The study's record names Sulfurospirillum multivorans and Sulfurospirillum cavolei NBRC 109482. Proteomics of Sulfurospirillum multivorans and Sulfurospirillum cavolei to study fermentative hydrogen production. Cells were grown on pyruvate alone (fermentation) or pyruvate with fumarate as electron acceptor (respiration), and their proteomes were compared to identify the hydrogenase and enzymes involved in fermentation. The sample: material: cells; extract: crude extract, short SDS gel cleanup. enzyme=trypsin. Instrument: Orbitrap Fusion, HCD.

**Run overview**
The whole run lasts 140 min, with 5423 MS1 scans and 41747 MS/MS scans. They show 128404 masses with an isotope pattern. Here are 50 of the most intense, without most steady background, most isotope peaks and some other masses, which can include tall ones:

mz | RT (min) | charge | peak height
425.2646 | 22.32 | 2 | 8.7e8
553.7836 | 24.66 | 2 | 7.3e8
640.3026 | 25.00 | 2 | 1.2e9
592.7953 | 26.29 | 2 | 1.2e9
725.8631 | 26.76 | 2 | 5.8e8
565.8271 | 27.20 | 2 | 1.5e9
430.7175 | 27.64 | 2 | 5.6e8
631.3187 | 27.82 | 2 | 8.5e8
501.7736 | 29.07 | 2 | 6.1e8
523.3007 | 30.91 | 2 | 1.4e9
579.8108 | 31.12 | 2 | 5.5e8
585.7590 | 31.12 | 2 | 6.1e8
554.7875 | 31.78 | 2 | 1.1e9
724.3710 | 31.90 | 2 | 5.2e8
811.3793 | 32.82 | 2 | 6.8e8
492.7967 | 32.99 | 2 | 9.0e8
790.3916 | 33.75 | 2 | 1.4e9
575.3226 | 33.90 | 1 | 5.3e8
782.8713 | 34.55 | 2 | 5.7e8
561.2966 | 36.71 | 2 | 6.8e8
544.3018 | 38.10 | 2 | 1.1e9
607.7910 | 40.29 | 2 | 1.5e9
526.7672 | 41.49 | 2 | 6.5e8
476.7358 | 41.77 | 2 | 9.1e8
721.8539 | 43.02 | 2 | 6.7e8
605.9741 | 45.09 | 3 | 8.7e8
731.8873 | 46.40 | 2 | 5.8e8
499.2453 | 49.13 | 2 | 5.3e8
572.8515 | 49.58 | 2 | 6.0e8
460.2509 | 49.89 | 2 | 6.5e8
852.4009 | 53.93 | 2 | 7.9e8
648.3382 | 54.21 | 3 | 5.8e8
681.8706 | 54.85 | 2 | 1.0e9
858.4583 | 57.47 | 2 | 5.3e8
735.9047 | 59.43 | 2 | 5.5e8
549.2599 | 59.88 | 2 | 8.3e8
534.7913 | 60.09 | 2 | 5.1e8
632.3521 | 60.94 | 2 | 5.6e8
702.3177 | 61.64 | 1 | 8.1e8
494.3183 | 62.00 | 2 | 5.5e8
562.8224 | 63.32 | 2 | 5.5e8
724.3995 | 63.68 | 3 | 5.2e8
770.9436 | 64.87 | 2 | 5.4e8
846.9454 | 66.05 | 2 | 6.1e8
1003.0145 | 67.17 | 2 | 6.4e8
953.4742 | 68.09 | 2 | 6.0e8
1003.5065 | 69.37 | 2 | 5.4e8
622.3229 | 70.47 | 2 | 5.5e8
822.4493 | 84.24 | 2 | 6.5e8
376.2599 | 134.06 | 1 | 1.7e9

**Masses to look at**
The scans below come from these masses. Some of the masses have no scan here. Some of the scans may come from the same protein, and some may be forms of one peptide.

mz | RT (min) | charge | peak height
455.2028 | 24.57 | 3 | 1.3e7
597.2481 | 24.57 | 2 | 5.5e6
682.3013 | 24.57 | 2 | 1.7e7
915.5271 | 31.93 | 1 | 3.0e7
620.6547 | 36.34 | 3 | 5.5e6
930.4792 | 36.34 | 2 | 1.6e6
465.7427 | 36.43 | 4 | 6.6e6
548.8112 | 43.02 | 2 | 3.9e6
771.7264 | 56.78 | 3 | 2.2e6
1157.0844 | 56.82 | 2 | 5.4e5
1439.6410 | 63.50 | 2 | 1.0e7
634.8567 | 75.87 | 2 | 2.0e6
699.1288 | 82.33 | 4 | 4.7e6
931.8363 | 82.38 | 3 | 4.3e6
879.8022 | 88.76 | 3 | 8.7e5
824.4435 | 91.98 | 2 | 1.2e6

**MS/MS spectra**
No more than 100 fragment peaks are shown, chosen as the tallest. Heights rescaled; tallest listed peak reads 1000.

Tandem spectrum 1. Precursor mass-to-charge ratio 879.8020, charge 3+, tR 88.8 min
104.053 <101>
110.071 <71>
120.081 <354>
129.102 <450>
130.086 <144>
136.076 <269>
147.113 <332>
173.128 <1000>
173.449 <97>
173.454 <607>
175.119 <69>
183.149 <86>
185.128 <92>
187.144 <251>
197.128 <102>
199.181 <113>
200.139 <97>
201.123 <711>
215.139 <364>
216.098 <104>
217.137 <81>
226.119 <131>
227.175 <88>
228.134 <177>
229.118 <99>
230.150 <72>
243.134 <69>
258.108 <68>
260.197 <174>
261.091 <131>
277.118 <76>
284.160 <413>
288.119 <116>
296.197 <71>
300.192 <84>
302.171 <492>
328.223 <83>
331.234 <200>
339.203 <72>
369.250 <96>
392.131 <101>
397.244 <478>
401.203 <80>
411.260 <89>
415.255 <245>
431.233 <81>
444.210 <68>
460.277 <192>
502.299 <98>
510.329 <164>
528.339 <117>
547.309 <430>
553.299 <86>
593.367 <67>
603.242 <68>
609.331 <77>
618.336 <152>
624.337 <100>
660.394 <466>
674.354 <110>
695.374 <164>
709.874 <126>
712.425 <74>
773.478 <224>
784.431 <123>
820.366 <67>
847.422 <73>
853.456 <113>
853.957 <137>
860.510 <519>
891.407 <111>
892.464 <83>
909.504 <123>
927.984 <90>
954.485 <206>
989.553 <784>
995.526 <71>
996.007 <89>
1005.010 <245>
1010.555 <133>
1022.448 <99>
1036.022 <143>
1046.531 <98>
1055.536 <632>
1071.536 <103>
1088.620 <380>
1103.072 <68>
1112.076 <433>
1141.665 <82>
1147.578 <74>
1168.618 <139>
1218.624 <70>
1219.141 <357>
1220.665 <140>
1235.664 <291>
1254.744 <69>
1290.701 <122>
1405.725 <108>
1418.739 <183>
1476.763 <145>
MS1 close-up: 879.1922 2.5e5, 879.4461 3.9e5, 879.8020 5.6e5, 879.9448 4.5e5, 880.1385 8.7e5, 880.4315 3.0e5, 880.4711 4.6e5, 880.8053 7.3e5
Ions assigned: M immonium (104.053), y1-H2O (129.102), y1-NH3 (130.086), y1 (147.113), a2 (173.128), AI internal (185.128), TL-CO internal (187.144), TL-H2O internal (197.128), LL-CO internal (199.181), KA internal (200.139), b2 (201.123), TL internal (215.139), LL internal (227.175), VE internal (229.118), TK internal (230.150), ADA internal (258.108), y2 (260.197), b3-H2O (284.160), SEA internal (288.119), b3 (302.171), TLL internal (328.223), y3 (331.234), b4-H2O (397.244), ISEA internal (401.203), b4 (415.255), y4 (460.277), b5-H2O (510.329), b5 (528.339), y5 (547.309), y6 (660.394), b13++ (674.354), b14++ (709.874), b7-H2O (712.425), y7 (773.478), y16++ (853.456), y16++ 13C (853.957), y8 (860.510), y18++ (954.485), y9 (989.553), y19-H2O++ (996.007), y19++ (1005.010), y20-H2O++ (1046.531), y20++ (1055.536), y10 (1088.620), y21-H2O++ (1103.072), y21++ (1112.076), y22++ (1168.618), y23++ (1219.141), y12 (1290.701), y13 (1405.725), b14 (1418.739), y14 (1476.763)
ID: TVTLLTTSDTKADAMVESLISEAIK (0.99)

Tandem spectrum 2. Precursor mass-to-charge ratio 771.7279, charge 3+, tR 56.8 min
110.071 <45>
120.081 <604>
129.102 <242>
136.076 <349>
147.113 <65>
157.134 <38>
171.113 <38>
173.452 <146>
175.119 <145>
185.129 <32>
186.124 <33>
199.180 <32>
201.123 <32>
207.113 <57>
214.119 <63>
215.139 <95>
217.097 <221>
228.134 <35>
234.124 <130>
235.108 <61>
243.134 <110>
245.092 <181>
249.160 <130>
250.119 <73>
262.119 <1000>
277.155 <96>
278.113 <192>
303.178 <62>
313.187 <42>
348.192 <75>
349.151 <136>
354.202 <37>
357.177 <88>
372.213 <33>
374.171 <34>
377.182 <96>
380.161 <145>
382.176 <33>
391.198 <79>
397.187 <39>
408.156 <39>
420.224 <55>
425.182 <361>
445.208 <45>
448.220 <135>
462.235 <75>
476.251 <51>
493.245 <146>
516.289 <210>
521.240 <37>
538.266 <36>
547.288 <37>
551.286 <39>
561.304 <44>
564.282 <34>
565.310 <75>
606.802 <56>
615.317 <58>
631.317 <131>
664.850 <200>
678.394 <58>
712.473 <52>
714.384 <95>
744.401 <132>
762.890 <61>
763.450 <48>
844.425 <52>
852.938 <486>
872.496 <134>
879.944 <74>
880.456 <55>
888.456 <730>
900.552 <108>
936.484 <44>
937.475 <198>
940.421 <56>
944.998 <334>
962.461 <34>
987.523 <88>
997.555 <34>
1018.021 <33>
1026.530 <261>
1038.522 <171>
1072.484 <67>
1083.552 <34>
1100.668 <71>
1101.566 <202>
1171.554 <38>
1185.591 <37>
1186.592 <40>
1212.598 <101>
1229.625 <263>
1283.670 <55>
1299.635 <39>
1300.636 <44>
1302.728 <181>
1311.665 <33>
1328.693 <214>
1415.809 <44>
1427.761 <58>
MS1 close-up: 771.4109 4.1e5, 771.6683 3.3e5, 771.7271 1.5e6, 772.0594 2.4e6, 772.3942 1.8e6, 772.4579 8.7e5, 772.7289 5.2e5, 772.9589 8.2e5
Ions assigned: F immonium (120.081), Y immonium (136.076), LA-CO internal (157.134), y1 (175.119), LA internal (185.129), NV-CO internal (186.124), AY-CO internal (207.113), NV internal (214.119), VQ internal (228.134), a2 (234.124), AY internal (235.108), b2-NH3 (245.092), YL-CO internal (249.160), NY-CO internal (250.119), b2 (262.119), YL internal (277.155), NY internal (278.113), y2 (303.178), NVV internal (313.187), YLA internal (348.192), AYN internal (349.151), YNV internal (377.182), NYL internal (391.198), a3 (397.187), b3-NH3 (408.156), b3 (425.182), AYNV internal (448.220), NYLA internal (462.235), YNVV internal (476.251), y4 (516.289), b4-NH3 (521.240), b4 (538.266), y9++ (551.286), y10-NH3++ (606.802), y10++ (615.317), y5 (631.317), y11++ (664.850), y12++ (714.384), y6 (744.401), y13-NH3++ (762.890), y14-NH3++ (844.425), y14++ (852.938), y7 (872.496), y15-NH3++ (879.944), y15++ (888.456), y16-NH3++ (936.484), y16++ (944.998), y8 (987.523), y17-NH3++ (1018.021), y17++ (1026.530), y18++ (1083.552), y9 (1101.566), b10 (1212.598), y10 (1229.625), y11-NH3 (1311.665), y11 (1328.693), y12 (1427.761)
ID: FNYLAYNVVQNDKLDNVQR (0.99)
Another precursor seems to contribute: LENFTGSDIGFVSR, charge 2, m/z 771.38; its peaks: b2 (243.134), b3 (357.177), y5 (565.310), y6 (678.394), y8 (880.456), y9 (937.475), y10 (1038.522), y11 (1185.591), y12 (1299.635)

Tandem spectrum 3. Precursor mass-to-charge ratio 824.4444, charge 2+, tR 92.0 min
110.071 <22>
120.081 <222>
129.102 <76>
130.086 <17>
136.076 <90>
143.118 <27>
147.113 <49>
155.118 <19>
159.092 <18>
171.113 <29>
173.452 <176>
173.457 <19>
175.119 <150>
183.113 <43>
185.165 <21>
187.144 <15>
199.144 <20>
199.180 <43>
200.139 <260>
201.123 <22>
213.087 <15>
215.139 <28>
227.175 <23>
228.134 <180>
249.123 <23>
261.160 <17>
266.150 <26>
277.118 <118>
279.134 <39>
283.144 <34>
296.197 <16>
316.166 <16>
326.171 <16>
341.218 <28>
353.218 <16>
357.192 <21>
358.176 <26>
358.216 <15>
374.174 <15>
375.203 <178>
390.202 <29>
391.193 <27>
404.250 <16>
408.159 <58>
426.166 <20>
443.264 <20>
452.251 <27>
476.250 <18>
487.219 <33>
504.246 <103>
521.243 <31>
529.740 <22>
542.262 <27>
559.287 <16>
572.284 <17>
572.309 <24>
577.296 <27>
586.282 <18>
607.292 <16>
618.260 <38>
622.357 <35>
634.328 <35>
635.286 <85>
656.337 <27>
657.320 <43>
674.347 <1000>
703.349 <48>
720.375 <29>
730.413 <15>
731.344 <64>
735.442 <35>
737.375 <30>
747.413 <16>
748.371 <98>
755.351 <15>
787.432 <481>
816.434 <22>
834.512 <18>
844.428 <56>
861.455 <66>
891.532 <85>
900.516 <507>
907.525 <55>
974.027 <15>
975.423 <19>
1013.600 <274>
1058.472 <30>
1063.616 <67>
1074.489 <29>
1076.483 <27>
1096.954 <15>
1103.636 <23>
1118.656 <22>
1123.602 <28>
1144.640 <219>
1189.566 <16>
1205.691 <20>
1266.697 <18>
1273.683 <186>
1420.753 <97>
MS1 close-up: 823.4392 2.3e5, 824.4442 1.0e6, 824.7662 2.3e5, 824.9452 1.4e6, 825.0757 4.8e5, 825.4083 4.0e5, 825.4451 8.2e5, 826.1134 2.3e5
Ions assigned: F immonium (120.081), y1 (175.119), VT-H2O internal (183.113), LL-CO internal (199.180), a2 (200.139), VT internal (201.123), LL internal (227.175), b2 (228.134), FE-CO internal (249.123), LF internal (261.160), FE internal (277.118), b3-H2O (357.192), b3-NH3 (358.176), MLL internal (358.216), EML internal (374.174), b3 (375.203), LFE internal (390.202), y3 (391.193), FEM internal (408.159), a4 (476.250), b4-NH3 (487.219), b4 (504.246), LFEM internal (521.243), y5-H2O (559.287), y5 (577.296), a5 (607.292), b5-NH3 (618.260), b5 (635.286), y6-H2O (656.337), y6-NH3 (657.320), y6 (674.347), a6 (720.375), b6-NH3 (731.344), b6 (748.371), y7 (787.432), b7-NH3 (844.428), b7 (861.455), y8 (900.516), y9 (1013.600), y10 (1144.640), y11 (1273.683), y12 (1420.753)
ID: NLFEMLLIPSVTDR (0.99)

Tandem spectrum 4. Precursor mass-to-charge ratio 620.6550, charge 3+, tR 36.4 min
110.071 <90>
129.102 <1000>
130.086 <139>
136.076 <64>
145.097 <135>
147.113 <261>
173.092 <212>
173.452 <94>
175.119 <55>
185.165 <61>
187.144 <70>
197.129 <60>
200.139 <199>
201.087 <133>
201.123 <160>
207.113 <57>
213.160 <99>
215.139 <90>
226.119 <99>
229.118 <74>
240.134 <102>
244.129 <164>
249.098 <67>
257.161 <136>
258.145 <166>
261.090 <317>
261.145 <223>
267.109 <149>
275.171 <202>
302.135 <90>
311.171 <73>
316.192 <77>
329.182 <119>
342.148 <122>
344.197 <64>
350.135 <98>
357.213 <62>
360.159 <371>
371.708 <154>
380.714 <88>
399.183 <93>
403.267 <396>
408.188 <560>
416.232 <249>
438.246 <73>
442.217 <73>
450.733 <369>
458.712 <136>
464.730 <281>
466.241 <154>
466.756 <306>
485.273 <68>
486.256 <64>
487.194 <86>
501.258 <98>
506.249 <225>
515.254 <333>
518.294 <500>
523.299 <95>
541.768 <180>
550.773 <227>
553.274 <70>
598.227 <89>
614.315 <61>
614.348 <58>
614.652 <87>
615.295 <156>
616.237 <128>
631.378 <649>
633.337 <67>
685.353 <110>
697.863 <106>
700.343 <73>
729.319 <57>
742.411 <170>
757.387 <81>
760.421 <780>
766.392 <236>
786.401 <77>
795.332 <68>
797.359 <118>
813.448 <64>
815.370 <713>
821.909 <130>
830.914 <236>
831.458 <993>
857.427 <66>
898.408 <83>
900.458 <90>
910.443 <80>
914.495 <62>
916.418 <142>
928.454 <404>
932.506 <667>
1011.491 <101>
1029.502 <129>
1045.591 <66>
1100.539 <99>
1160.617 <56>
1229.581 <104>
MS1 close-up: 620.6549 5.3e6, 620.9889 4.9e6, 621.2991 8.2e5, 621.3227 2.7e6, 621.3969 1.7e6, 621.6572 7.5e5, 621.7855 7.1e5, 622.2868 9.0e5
Ions assigned: H immonium (110.071), y1-H2O (129.102), y1-NH3 (130.086), TA-CO internal (145.097), y1 (147.113), TA internal (173.092), IT-CO internal (187.144), IT-H2O internal (197.129), b2 (200.139), AE internal (201.087), DI-CO internal (201.123), IT internal (215.139), DI internal (229.118), DK internal (244.129), EH-H2O internal (249.098), y2-H2O (257.161), y2-NH3 (258.145), EH internal (267.109), y2 (275.171), TAE internal (302.135), b3-H2O (311.171), y5++ (316.192), b3 (329.182), SFD internal (350.135), IDK internal (357.213), y6-H2O++ (371.708), y6++ (380.714), b7-H2O++ (399.183), y3 (403.267), b7++ (408.188), y7++ (416.232), a4 (438.246), b8++ (464.730), b4 (466.241), y8++ (466.756), IDKQ internal (485.273), EIDK internal (486.256), HSFD internal (487.194), b9-H2O++ (506.249), b9++ (515.254), y4 (518.294), y9++ (523.299), b10-H2O++ (541.768), b10++ (550.773), b5 (553.274), y5-NH3 (614.348), precursor-H2O+++ (614.652), b11++ (615.295), y5 (631.378), y12++ (697.863), b6 (700.343), y6-H2O (742.411), y13-H2O++ (757.387), y6 (760.421), y13++ (766.392), b7-H2O (797.359), y7-H2O (813.448), b7 (815.370), y14-H2O++ (821.909), y14++ (830.914), y7 (831.458), b15++ (857.427), a8 (900.458), b8-H2O (910.443), y8-H2O (914.495), b8 (928.454), y8 (932.506), b9-H2O (1011.491), b9 (1029.502), y9 (1045.591), b10 (1100.539), y10 (1160.617), b11 (1229.581)
ID: AKEHSFDITAEIDKQK (0.99)

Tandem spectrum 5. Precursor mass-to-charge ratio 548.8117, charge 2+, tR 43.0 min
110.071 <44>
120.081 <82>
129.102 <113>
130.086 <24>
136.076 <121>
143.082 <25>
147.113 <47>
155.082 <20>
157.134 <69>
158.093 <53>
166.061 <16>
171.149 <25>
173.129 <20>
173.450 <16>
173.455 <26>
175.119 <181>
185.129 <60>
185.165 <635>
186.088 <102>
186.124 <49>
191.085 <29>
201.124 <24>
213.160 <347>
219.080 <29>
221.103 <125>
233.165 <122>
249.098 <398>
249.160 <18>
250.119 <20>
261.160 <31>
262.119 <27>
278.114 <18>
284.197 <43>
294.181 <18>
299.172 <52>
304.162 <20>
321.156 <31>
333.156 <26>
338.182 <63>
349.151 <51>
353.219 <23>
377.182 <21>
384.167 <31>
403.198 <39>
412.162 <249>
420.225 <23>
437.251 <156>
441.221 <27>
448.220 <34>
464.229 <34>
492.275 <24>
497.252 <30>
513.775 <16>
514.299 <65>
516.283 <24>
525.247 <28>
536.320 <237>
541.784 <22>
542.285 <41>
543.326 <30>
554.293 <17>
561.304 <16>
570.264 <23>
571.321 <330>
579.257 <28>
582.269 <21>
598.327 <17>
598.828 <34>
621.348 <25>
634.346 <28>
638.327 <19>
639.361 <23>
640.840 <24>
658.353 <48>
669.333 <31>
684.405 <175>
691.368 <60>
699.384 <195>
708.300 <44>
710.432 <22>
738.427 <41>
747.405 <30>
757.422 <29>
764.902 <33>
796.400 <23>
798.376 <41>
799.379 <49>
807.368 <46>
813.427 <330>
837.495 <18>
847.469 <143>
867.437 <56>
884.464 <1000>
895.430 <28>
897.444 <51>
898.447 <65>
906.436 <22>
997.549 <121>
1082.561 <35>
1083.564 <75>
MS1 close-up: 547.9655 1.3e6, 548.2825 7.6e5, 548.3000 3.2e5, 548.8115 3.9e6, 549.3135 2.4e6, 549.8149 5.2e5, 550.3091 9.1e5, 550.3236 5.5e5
Ions assigned: Y immonium (136.076), LA-CO internal (157.134), y1-NH3 (158.093), y1 (175.119), LA internal (185.129), a2 (185.165), AN internal (186.088), b2 (213.160), NY-CO internal (250.119), NY internal (278.114), b3 (284.197), LAN internal (299.172), y2-NH3 (321.156), y2 (338.182), ANY internal (349.151), NYV internal (377.182), y3-NH3 (420.225), y3 (437.251), ANYV internal (448.220), y4 (536.320), b5 (561.304), y5 (699.384), y6-NH3 (796.400), y6 (813.427), y7-NH3 (867.437), y7 (884.464), y8 (997.549)
ID: VLANYVVYR (0.99)
Another precursor seems to contribute: LFNAIGKVEVEHER, charge 3, m/z 547.63; its peaks: b2 (261.160), y2 (304.162), y3 (441.221), y4 (570.264), y5 (669.333), y6 (798.376), y7 (897.444), y9 (1082.561)

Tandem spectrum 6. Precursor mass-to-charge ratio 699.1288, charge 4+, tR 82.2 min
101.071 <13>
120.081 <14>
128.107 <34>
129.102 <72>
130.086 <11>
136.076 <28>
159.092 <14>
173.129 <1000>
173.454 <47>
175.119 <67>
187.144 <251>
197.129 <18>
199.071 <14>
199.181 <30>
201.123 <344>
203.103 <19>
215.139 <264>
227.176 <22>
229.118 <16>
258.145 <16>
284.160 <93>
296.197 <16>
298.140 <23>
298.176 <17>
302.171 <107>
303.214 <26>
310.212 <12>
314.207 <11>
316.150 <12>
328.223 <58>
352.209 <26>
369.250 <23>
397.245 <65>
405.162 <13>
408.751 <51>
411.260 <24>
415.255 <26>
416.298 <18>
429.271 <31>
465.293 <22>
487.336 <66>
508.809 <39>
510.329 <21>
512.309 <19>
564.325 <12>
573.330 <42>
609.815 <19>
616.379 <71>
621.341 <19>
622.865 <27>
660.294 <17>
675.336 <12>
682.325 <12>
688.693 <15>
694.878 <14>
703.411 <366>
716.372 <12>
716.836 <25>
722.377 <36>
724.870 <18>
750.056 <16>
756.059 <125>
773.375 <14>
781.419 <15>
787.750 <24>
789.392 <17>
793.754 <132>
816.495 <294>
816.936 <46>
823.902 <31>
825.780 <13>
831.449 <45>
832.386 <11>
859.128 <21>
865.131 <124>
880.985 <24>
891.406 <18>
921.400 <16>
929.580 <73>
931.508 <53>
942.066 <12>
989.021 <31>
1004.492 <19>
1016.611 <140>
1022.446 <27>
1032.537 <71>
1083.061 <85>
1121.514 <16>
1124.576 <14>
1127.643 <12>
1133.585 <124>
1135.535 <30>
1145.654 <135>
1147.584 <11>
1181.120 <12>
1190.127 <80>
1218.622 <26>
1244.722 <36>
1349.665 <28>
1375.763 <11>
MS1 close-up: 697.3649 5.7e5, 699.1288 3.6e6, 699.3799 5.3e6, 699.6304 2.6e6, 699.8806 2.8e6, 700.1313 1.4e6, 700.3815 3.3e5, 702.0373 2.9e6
Against scan 1, the neutral mass is about 156.10 Da heavier. The peaks in common include scan 1's b2, b3 and b4. Shifted by that mass: scan 1's y1 to 303.214 (y2 here), y2 to 416.298 (y3 here), y3 to 487.336 (y4 here), y4 to 616.379 (y5 here), y5 to 703.411 (y6 here).
Ions assigned: a2 (173.129), y1 (175.119), TL-CO internal (187.144), TL-H2O internal (197.129), LL-CO internal (199.181), b2 (201.123), TT internal (203.103), TL internal (215.139), LL internal (227.176), VE internal (229.118), b3-H2O (284.160), VTL-H2O internal (296.197), VES-H2O internal (298.140), b3 (302.171), y2 (303.214), TLL-H2O internal (310.212), VTL internal (314.207), VES internal (316.150), TLL internal (328.223), y6++ (352.209), b4-H2O (397.245), TTSD internal (405.162), y7++ (408.751), b4 (415.255), y3 (416.298), TLLT internal (429.271), y8++ (465.293), y4 (487.336), y9++ (508.809), b5-H2O (510.329), y10-H2O++ (564.325), y10++ (573.330), y5 (616.379), y17+++ (621.341), y11++ (622.865), y19+++ (688.693), precursor-NH3++++ (694.878), y6 (703.411), y20+++ (722.377), y21+++ (756.059), y14++ (781.419), y22+++ (793.754), y7 (816.495), y15++ (816.936), y23+++ (831.449), y24+++ (865.131), y16++ (880.985), y8 (929.580), y17++ (931.508), y18++ (989.021), y9 (1016.611), y19++ (1032.537), y20++ (1083.061), y21-H2O++ (1124.576), y10-H2O (1127.643), y21++ (1133.585), y10 (1145.654), y22-H2O++ (1181.120), y22++ (1190.127), y11 (1244.722), y12 (1375.763)
ID: TVTLLTTSDTKADAMVESLISEAIKR (0.99)

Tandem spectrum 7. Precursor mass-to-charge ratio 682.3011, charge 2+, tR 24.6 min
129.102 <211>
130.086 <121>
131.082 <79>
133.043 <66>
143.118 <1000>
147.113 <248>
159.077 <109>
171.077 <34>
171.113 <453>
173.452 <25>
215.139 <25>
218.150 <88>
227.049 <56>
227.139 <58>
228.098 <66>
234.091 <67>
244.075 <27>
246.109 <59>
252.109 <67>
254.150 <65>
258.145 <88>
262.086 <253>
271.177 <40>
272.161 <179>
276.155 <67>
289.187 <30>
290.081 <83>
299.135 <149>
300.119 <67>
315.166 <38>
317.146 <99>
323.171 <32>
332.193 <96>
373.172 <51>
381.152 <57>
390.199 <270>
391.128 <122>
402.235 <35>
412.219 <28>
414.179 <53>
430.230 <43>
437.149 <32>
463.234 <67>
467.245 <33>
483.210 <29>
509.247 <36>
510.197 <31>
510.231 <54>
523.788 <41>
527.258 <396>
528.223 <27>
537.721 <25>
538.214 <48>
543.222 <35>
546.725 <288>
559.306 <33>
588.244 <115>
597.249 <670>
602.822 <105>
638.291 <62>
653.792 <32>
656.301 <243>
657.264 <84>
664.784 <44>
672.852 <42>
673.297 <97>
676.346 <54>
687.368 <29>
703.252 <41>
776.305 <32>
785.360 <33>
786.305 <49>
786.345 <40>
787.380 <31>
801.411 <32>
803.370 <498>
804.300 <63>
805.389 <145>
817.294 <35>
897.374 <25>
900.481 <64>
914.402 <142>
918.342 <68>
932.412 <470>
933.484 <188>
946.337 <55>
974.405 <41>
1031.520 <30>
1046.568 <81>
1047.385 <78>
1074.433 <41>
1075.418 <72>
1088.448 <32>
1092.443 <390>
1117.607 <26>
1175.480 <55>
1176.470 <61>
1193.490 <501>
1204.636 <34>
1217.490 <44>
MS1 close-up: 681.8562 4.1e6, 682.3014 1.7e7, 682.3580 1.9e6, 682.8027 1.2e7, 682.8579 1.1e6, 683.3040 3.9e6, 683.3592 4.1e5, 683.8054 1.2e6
Ions assigned: y1-H2O (129.102), y1-NH3 (130.086), C(cam) immonium (133.043), a2 (143.118), y1 (147.113), b2 (171.113), IT internal (215.139), TC[Carbamidomethyl]-CO internal (234.091), TC[Carbamidomethyl]-H2O internal (244.075), HN internal (252.109), b3-H2O (254.150), y2-H2O (258.145), TC[Carbamidomethyl] internal (262.086), b3 (272.161), y2 (276.155), C[Carbamidomethyl]E internal (290.081), y3-NH3 (373.172), EHN internal (381.152), y3 (390.199), TC[Carbamidomethyl]E internal (391.128), b4-H2O (414.179), C[Carbamidomethyl]EF internal (437.149), y4-H2O (509.247), EHNE internal (510.197), y4-NH3 (510.231), y4 (527.258), FEHN internal (528.223), y8-H2O++ (537.721), y8-NH3++ (538.214), b5-H2O (543.222), y8++ (546.725), y9-H2O++ (588.244), y9++ (597.249), y5-H2O (638.291), y10++ (653.792), y5 (656.301), precursor-H2O++ (673.297), y6-H2O (785.360), y6-NH3 (786.345), y6 (803.370), y7-H2O (914.402), y7 (932.412), b8 (974.405), y8-H2O (1074.433), y8-NH3 (1075.418), b9 (1088.448), y8 (1092.443), y9-H2O (1175.480), y9-NH3 (1176.470), y9 (1193.490), b10 (1217.490)
ID: GITC[Carbamidomethyl]EFEHNEK (0.99)
Another precursor seems to contribute: SASALKENVMNAK, charge 2, m/z 681.86; its peaks: b2 (159.077), y2 (218.150), b3 (246.109), b4 (317.146), y3 (332.193), b5 (430.230), y4 (463.234), y6 (676.346), b7 (687.368), b8 (801.411), y7 (805.389), b9 (900.481), y8 (933.484), b10 (1031.520), y9 (1046.568), y10 (1117.607), y11 (1204.636)

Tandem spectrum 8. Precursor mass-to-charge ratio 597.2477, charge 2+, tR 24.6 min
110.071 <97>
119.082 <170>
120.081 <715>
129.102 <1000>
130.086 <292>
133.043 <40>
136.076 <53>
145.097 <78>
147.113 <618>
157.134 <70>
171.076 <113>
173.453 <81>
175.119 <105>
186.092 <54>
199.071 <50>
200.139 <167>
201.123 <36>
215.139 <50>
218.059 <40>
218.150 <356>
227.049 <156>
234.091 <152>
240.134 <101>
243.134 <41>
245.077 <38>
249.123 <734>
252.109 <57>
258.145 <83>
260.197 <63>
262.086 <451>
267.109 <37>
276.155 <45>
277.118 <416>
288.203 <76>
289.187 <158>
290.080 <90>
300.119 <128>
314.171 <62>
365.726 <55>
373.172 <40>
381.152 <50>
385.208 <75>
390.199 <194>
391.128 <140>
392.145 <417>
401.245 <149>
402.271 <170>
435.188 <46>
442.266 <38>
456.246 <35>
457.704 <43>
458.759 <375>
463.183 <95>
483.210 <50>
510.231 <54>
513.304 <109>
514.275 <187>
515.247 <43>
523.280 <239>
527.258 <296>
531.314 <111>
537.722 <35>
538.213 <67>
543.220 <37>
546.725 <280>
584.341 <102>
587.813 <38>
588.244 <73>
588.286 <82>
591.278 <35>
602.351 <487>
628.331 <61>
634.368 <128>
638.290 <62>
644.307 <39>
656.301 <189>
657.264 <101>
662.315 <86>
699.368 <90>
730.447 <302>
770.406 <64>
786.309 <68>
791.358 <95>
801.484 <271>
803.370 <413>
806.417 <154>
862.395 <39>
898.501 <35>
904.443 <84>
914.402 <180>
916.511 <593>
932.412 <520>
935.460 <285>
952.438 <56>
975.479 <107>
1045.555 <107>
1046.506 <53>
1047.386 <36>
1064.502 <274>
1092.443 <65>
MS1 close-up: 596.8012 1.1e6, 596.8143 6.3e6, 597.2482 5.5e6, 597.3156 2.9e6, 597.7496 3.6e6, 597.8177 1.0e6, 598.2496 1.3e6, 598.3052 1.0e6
Against scan 7, this peptide measures about 170.11 Da lighter. The two peak together, so the shorter may have broken off the longer in the ion source. Shared peaks include scan 7's y2, y3, y4, y5, y6, y7, y8 and y8++. Moved by the same mass: scan 7's b10 to 1047.386 (b8 here).
Ions assigned: H immonium (110.071), F immonium (120.081), y1-H2O (129.102), y1-NH3 (130.086), C(cam) immonium (133.043), y1 (147.113), a2 (234.091), y2-H2O (258.145), b2 (262.086), y2 (276.155), y3-NH3 (373.172), EHN internal (381.152), y3 (390.199), b3 (391.128), y7-H2O++ (457.704), y4-NH3 (510.231), y4 (527.258), y8-H2O++ (537.722), y8-NH3++ (538.213), EFEH internal (543.220), y8++ (546.725), precursor-H2O++ (588.244), y5-H2O (638.290), y5 (656.301), y6 (803.370), y7-H2O (914.402), y7 (932.412), b8 (1047.386), y8 (1092.443)
ID: TC[Carbamidomethyl]EFEHNEK (0.99)

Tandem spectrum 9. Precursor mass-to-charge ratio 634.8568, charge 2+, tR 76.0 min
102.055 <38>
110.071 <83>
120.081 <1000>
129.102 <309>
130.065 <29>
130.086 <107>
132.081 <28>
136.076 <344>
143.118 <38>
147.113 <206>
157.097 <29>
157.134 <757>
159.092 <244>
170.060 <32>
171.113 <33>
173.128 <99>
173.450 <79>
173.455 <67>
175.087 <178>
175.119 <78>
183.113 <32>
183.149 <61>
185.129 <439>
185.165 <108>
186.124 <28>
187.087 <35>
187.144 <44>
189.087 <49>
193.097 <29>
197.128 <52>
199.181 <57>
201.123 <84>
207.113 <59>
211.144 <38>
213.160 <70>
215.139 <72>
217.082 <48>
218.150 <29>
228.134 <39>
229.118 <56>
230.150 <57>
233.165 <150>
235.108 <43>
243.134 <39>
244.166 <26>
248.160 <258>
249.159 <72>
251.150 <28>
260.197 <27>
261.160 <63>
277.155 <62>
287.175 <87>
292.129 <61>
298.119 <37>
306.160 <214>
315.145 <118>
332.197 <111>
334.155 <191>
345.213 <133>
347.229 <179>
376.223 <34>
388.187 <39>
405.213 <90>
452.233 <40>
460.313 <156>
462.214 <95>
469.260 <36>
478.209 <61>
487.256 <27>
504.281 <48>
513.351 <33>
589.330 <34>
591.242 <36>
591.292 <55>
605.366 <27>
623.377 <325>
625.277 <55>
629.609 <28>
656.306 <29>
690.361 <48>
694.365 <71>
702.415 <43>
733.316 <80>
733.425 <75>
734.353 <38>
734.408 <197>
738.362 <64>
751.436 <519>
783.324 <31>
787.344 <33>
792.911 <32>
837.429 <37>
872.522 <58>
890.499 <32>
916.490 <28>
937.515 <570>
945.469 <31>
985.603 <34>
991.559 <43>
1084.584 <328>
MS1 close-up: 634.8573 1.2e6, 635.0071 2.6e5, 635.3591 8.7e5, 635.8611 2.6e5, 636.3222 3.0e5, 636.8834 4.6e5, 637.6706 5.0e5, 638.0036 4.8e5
Ions assigned: F immonium (120.081), y1-H2O (129.102), y1-NH3 (130.086), Y immonium (136.076), y1 (147.113), a2 (157.134), W immonium (159.092), VT-CO internal (173.128), VT-H2O internal (183.113), b2 (185.129), LV-CO internal (185.165), VT internal (201.123), LV internal (213.160), y2-H2O (230.150), y2 (248.160), YL-CO internal (249.159), YL internal (277.155), QY internal (292.129), FW-CO internal (306.160), WQ internal (315.145), b3 (332.197), FW internal (334.155), y3 (347.229), y6++ (376.223), QYL internal (405.213), y4 (460.313), FWQ internal (462.214), y7++ (469.260), WQY internal (478.209), QYLV internal (504.281), WQYL internal (591.292), y5-H2O (605.366), y5 (623.377), FWQY internal (625.277), y6-H2O (733.425), y6-NH3 (734.408), y6 (751.436), y7 (937.515), y8 (1084.584)
ID: ALFWQYLVTK (0.99)
Another precursor seems to contribute: FLEEHMLLGVEFIPTK, charge 3, m/z 635.01; its peaks: b2 (261.160), y3 (345.213), b5 (656.306), b6 (787.344), y8 (890.499)

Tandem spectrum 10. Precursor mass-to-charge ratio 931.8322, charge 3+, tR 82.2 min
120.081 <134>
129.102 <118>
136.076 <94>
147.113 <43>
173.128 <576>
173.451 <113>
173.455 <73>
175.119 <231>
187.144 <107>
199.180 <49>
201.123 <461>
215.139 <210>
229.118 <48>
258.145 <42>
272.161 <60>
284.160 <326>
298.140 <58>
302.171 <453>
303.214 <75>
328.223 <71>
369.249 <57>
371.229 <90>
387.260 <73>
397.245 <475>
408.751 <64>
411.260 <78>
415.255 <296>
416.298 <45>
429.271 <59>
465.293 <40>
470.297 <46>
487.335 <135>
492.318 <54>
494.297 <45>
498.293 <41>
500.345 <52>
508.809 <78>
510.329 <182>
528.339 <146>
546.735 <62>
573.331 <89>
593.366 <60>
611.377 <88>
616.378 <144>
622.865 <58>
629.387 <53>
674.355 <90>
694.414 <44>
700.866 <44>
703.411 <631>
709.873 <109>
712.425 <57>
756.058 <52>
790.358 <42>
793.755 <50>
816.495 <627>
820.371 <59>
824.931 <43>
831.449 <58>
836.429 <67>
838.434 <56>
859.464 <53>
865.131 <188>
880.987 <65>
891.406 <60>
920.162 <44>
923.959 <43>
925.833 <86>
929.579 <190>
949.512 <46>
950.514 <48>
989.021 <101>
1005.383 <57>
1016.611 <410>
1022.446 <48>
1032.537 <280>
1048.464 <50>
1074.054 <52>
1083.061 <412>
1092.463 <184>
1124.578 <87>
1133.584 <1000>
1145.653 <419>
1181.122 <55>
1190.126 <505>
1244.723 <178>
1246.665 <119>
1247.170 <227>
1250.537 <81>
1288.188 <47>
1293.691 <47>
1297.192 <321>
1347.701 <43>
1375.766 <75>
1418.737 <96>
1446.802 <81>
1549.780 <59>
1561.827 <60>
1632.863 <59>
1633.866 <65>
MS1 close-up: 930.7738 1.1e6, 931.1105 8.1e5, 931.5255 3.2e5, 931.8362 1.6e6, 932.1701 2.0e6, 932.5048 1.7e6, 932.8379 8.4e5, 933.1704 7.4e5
Same neutral mass as scan 6, in a different charge state and at about the same time. Shared peaks include that scan's y16++, y18++, y19++, y20++, y21++, y22++, y23+++ and y24+++.
Ions assigned: a2 (173.128), y1 (175.119), TL-CO internal (187.144), b2 (201.123), TL internal (215.139), VE internal (229.118), b3-H2O (284.160), b3 (302.171), y2 (303.214), TLL internal (328.223), a4 (387.260), b4-H2O (397.245), y7++ (408.751), b4 (415.255), y3 (416.298), TLLT internal (429.271), y8++ (465.293), y4 (487.335), a5 (500.345), y9++ (508.809), b5-H2O (510.329), b5 (528.339), y10++ (573.331), b6-H2O (611.377), y5 (616.378), y11++ (622.865), b6 (629.387), b13++ (674.355), b14-H2O++ (700.866), y6 (703.411), b14++ (709.873), b7-H2O (712.425), y7 (816.495), b16++ (824.931), y23+++ (831.449), y24+++ (865.131), y16++ (880.987), b18-H2O++ (923.959), precursor-H2O+++ (925.833), y8 (929.579), y18++ (989.021), y9 (1016.611), y19++ (1032.537), y20-H2O++ (1074.054), y20++ (1083.061), y21-H2O++ (1124.578), y21++ (1133.584), y10 (1145.653), y22-H2O++ (1181.122), y22++ (1190.126), y11 (1244.723), y23++ (1246.665), y23++ 13C (1247.170), y24-H2O++ (1288.188), y24++ (1297.192), b13 (1347.701), y12 (1375.766), b14 (1418.737), y13 (1446.802), b15 (1549.780), y14 (1561.827), y15 (1632.863), y15 13C (1633.866)
ID: TVTLLTTSDTKADAMVESLISEAIKR (0.99)

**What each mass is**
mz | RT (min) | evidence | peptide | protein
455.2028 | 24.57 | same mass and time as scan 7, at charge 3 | GITC[Carbamidomethyl]EFEHNEK | Nucleotide-binding protein SMUL_0145 (A0AA86E162)
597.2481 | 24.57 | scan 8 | TC[Carbamidomethyl]EFEHNEK | Nucleotide-binding protein SMUL_0145 (A0AA86E162)
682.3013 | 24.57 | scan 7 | GITC[Carbamidomethyl]EFEHNEK | Nucleotide-binding protein SMUL_0145 (A0AA86E162)
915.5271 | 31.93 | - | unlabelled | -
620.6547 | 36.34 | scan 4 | AKEHSFDITAEIDKQK | Nucleotide-binding protein SMUL_0145 (A0AA86E162)
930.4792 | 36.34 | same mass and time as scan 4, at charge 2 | AKEHSFDITAEIDKQK | Nucleotide-binding protein SMUL_0145 (A0AA86E162)
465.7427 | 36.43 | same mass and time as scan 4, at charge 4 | AKEHSFDITAEIDKQK | Nucleotide-binding protein SMUL_0145 (A0AA86E162)
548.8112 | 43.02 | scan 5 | VLANYVVYR | Lytic murein transglycosylase domain-containing protein (A0AA86AKD0)
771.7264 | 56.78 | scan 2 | FNYLAYNVVQNDKLDNVQR | Lytic murein transglycosylase domain-containing protein (A0AA86AKD0)
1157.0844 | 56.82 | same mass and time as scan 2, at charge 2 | FNYLAYNVVQNDKLDNVQR | Lytic murein transglycosylase domain-containing protein (A0AA86AKD0)
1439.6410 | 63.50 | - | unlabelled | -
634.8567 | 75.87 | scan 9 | ALFWQYLVTK | Lytic murein transglycosylase domain-containing protein (A0AA86AKD0)
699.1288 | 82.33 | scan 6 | TVTLLTTSDTKADAMVESLISEAIKR | Nucleotide-binding protein SMUL_0145 (A0AA86E162)
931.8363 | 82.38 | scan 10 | TVTLLTTSDTKADAMVESLISEAIKR | Nucleotide-binding protein SMUL_0145 (A0AA86E162)
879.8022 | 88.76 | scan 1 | TVTLLTTSDTKADAMVESLISEAIK | Nucleotide-binding protein SMUL_0145 (A0AA86E162)
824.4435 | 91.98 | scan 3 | NLFEMLLIPSVTDR | Lytic murein transglycosylase domain-containing protein (A0AA86AKD0)

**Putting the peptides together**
- Scans 1, 4, 6, 7, 8 and 10: 5 peptides of Nucleotide-binding protein SMUL_0145 (SMUL_0145, A0AA86E162). These scans cover residues 2-17, 37-47 and 50-75 of its 165 residues.
- Scans 2, 3, 5 and 9: 4 peptides of Lytic murein transglycosylase domain-containing protein (SMUL_0884, A0AA86AKD0). These scans cover residues 193-211, 263-272, 510-518 and 529-542 of its 545 residues.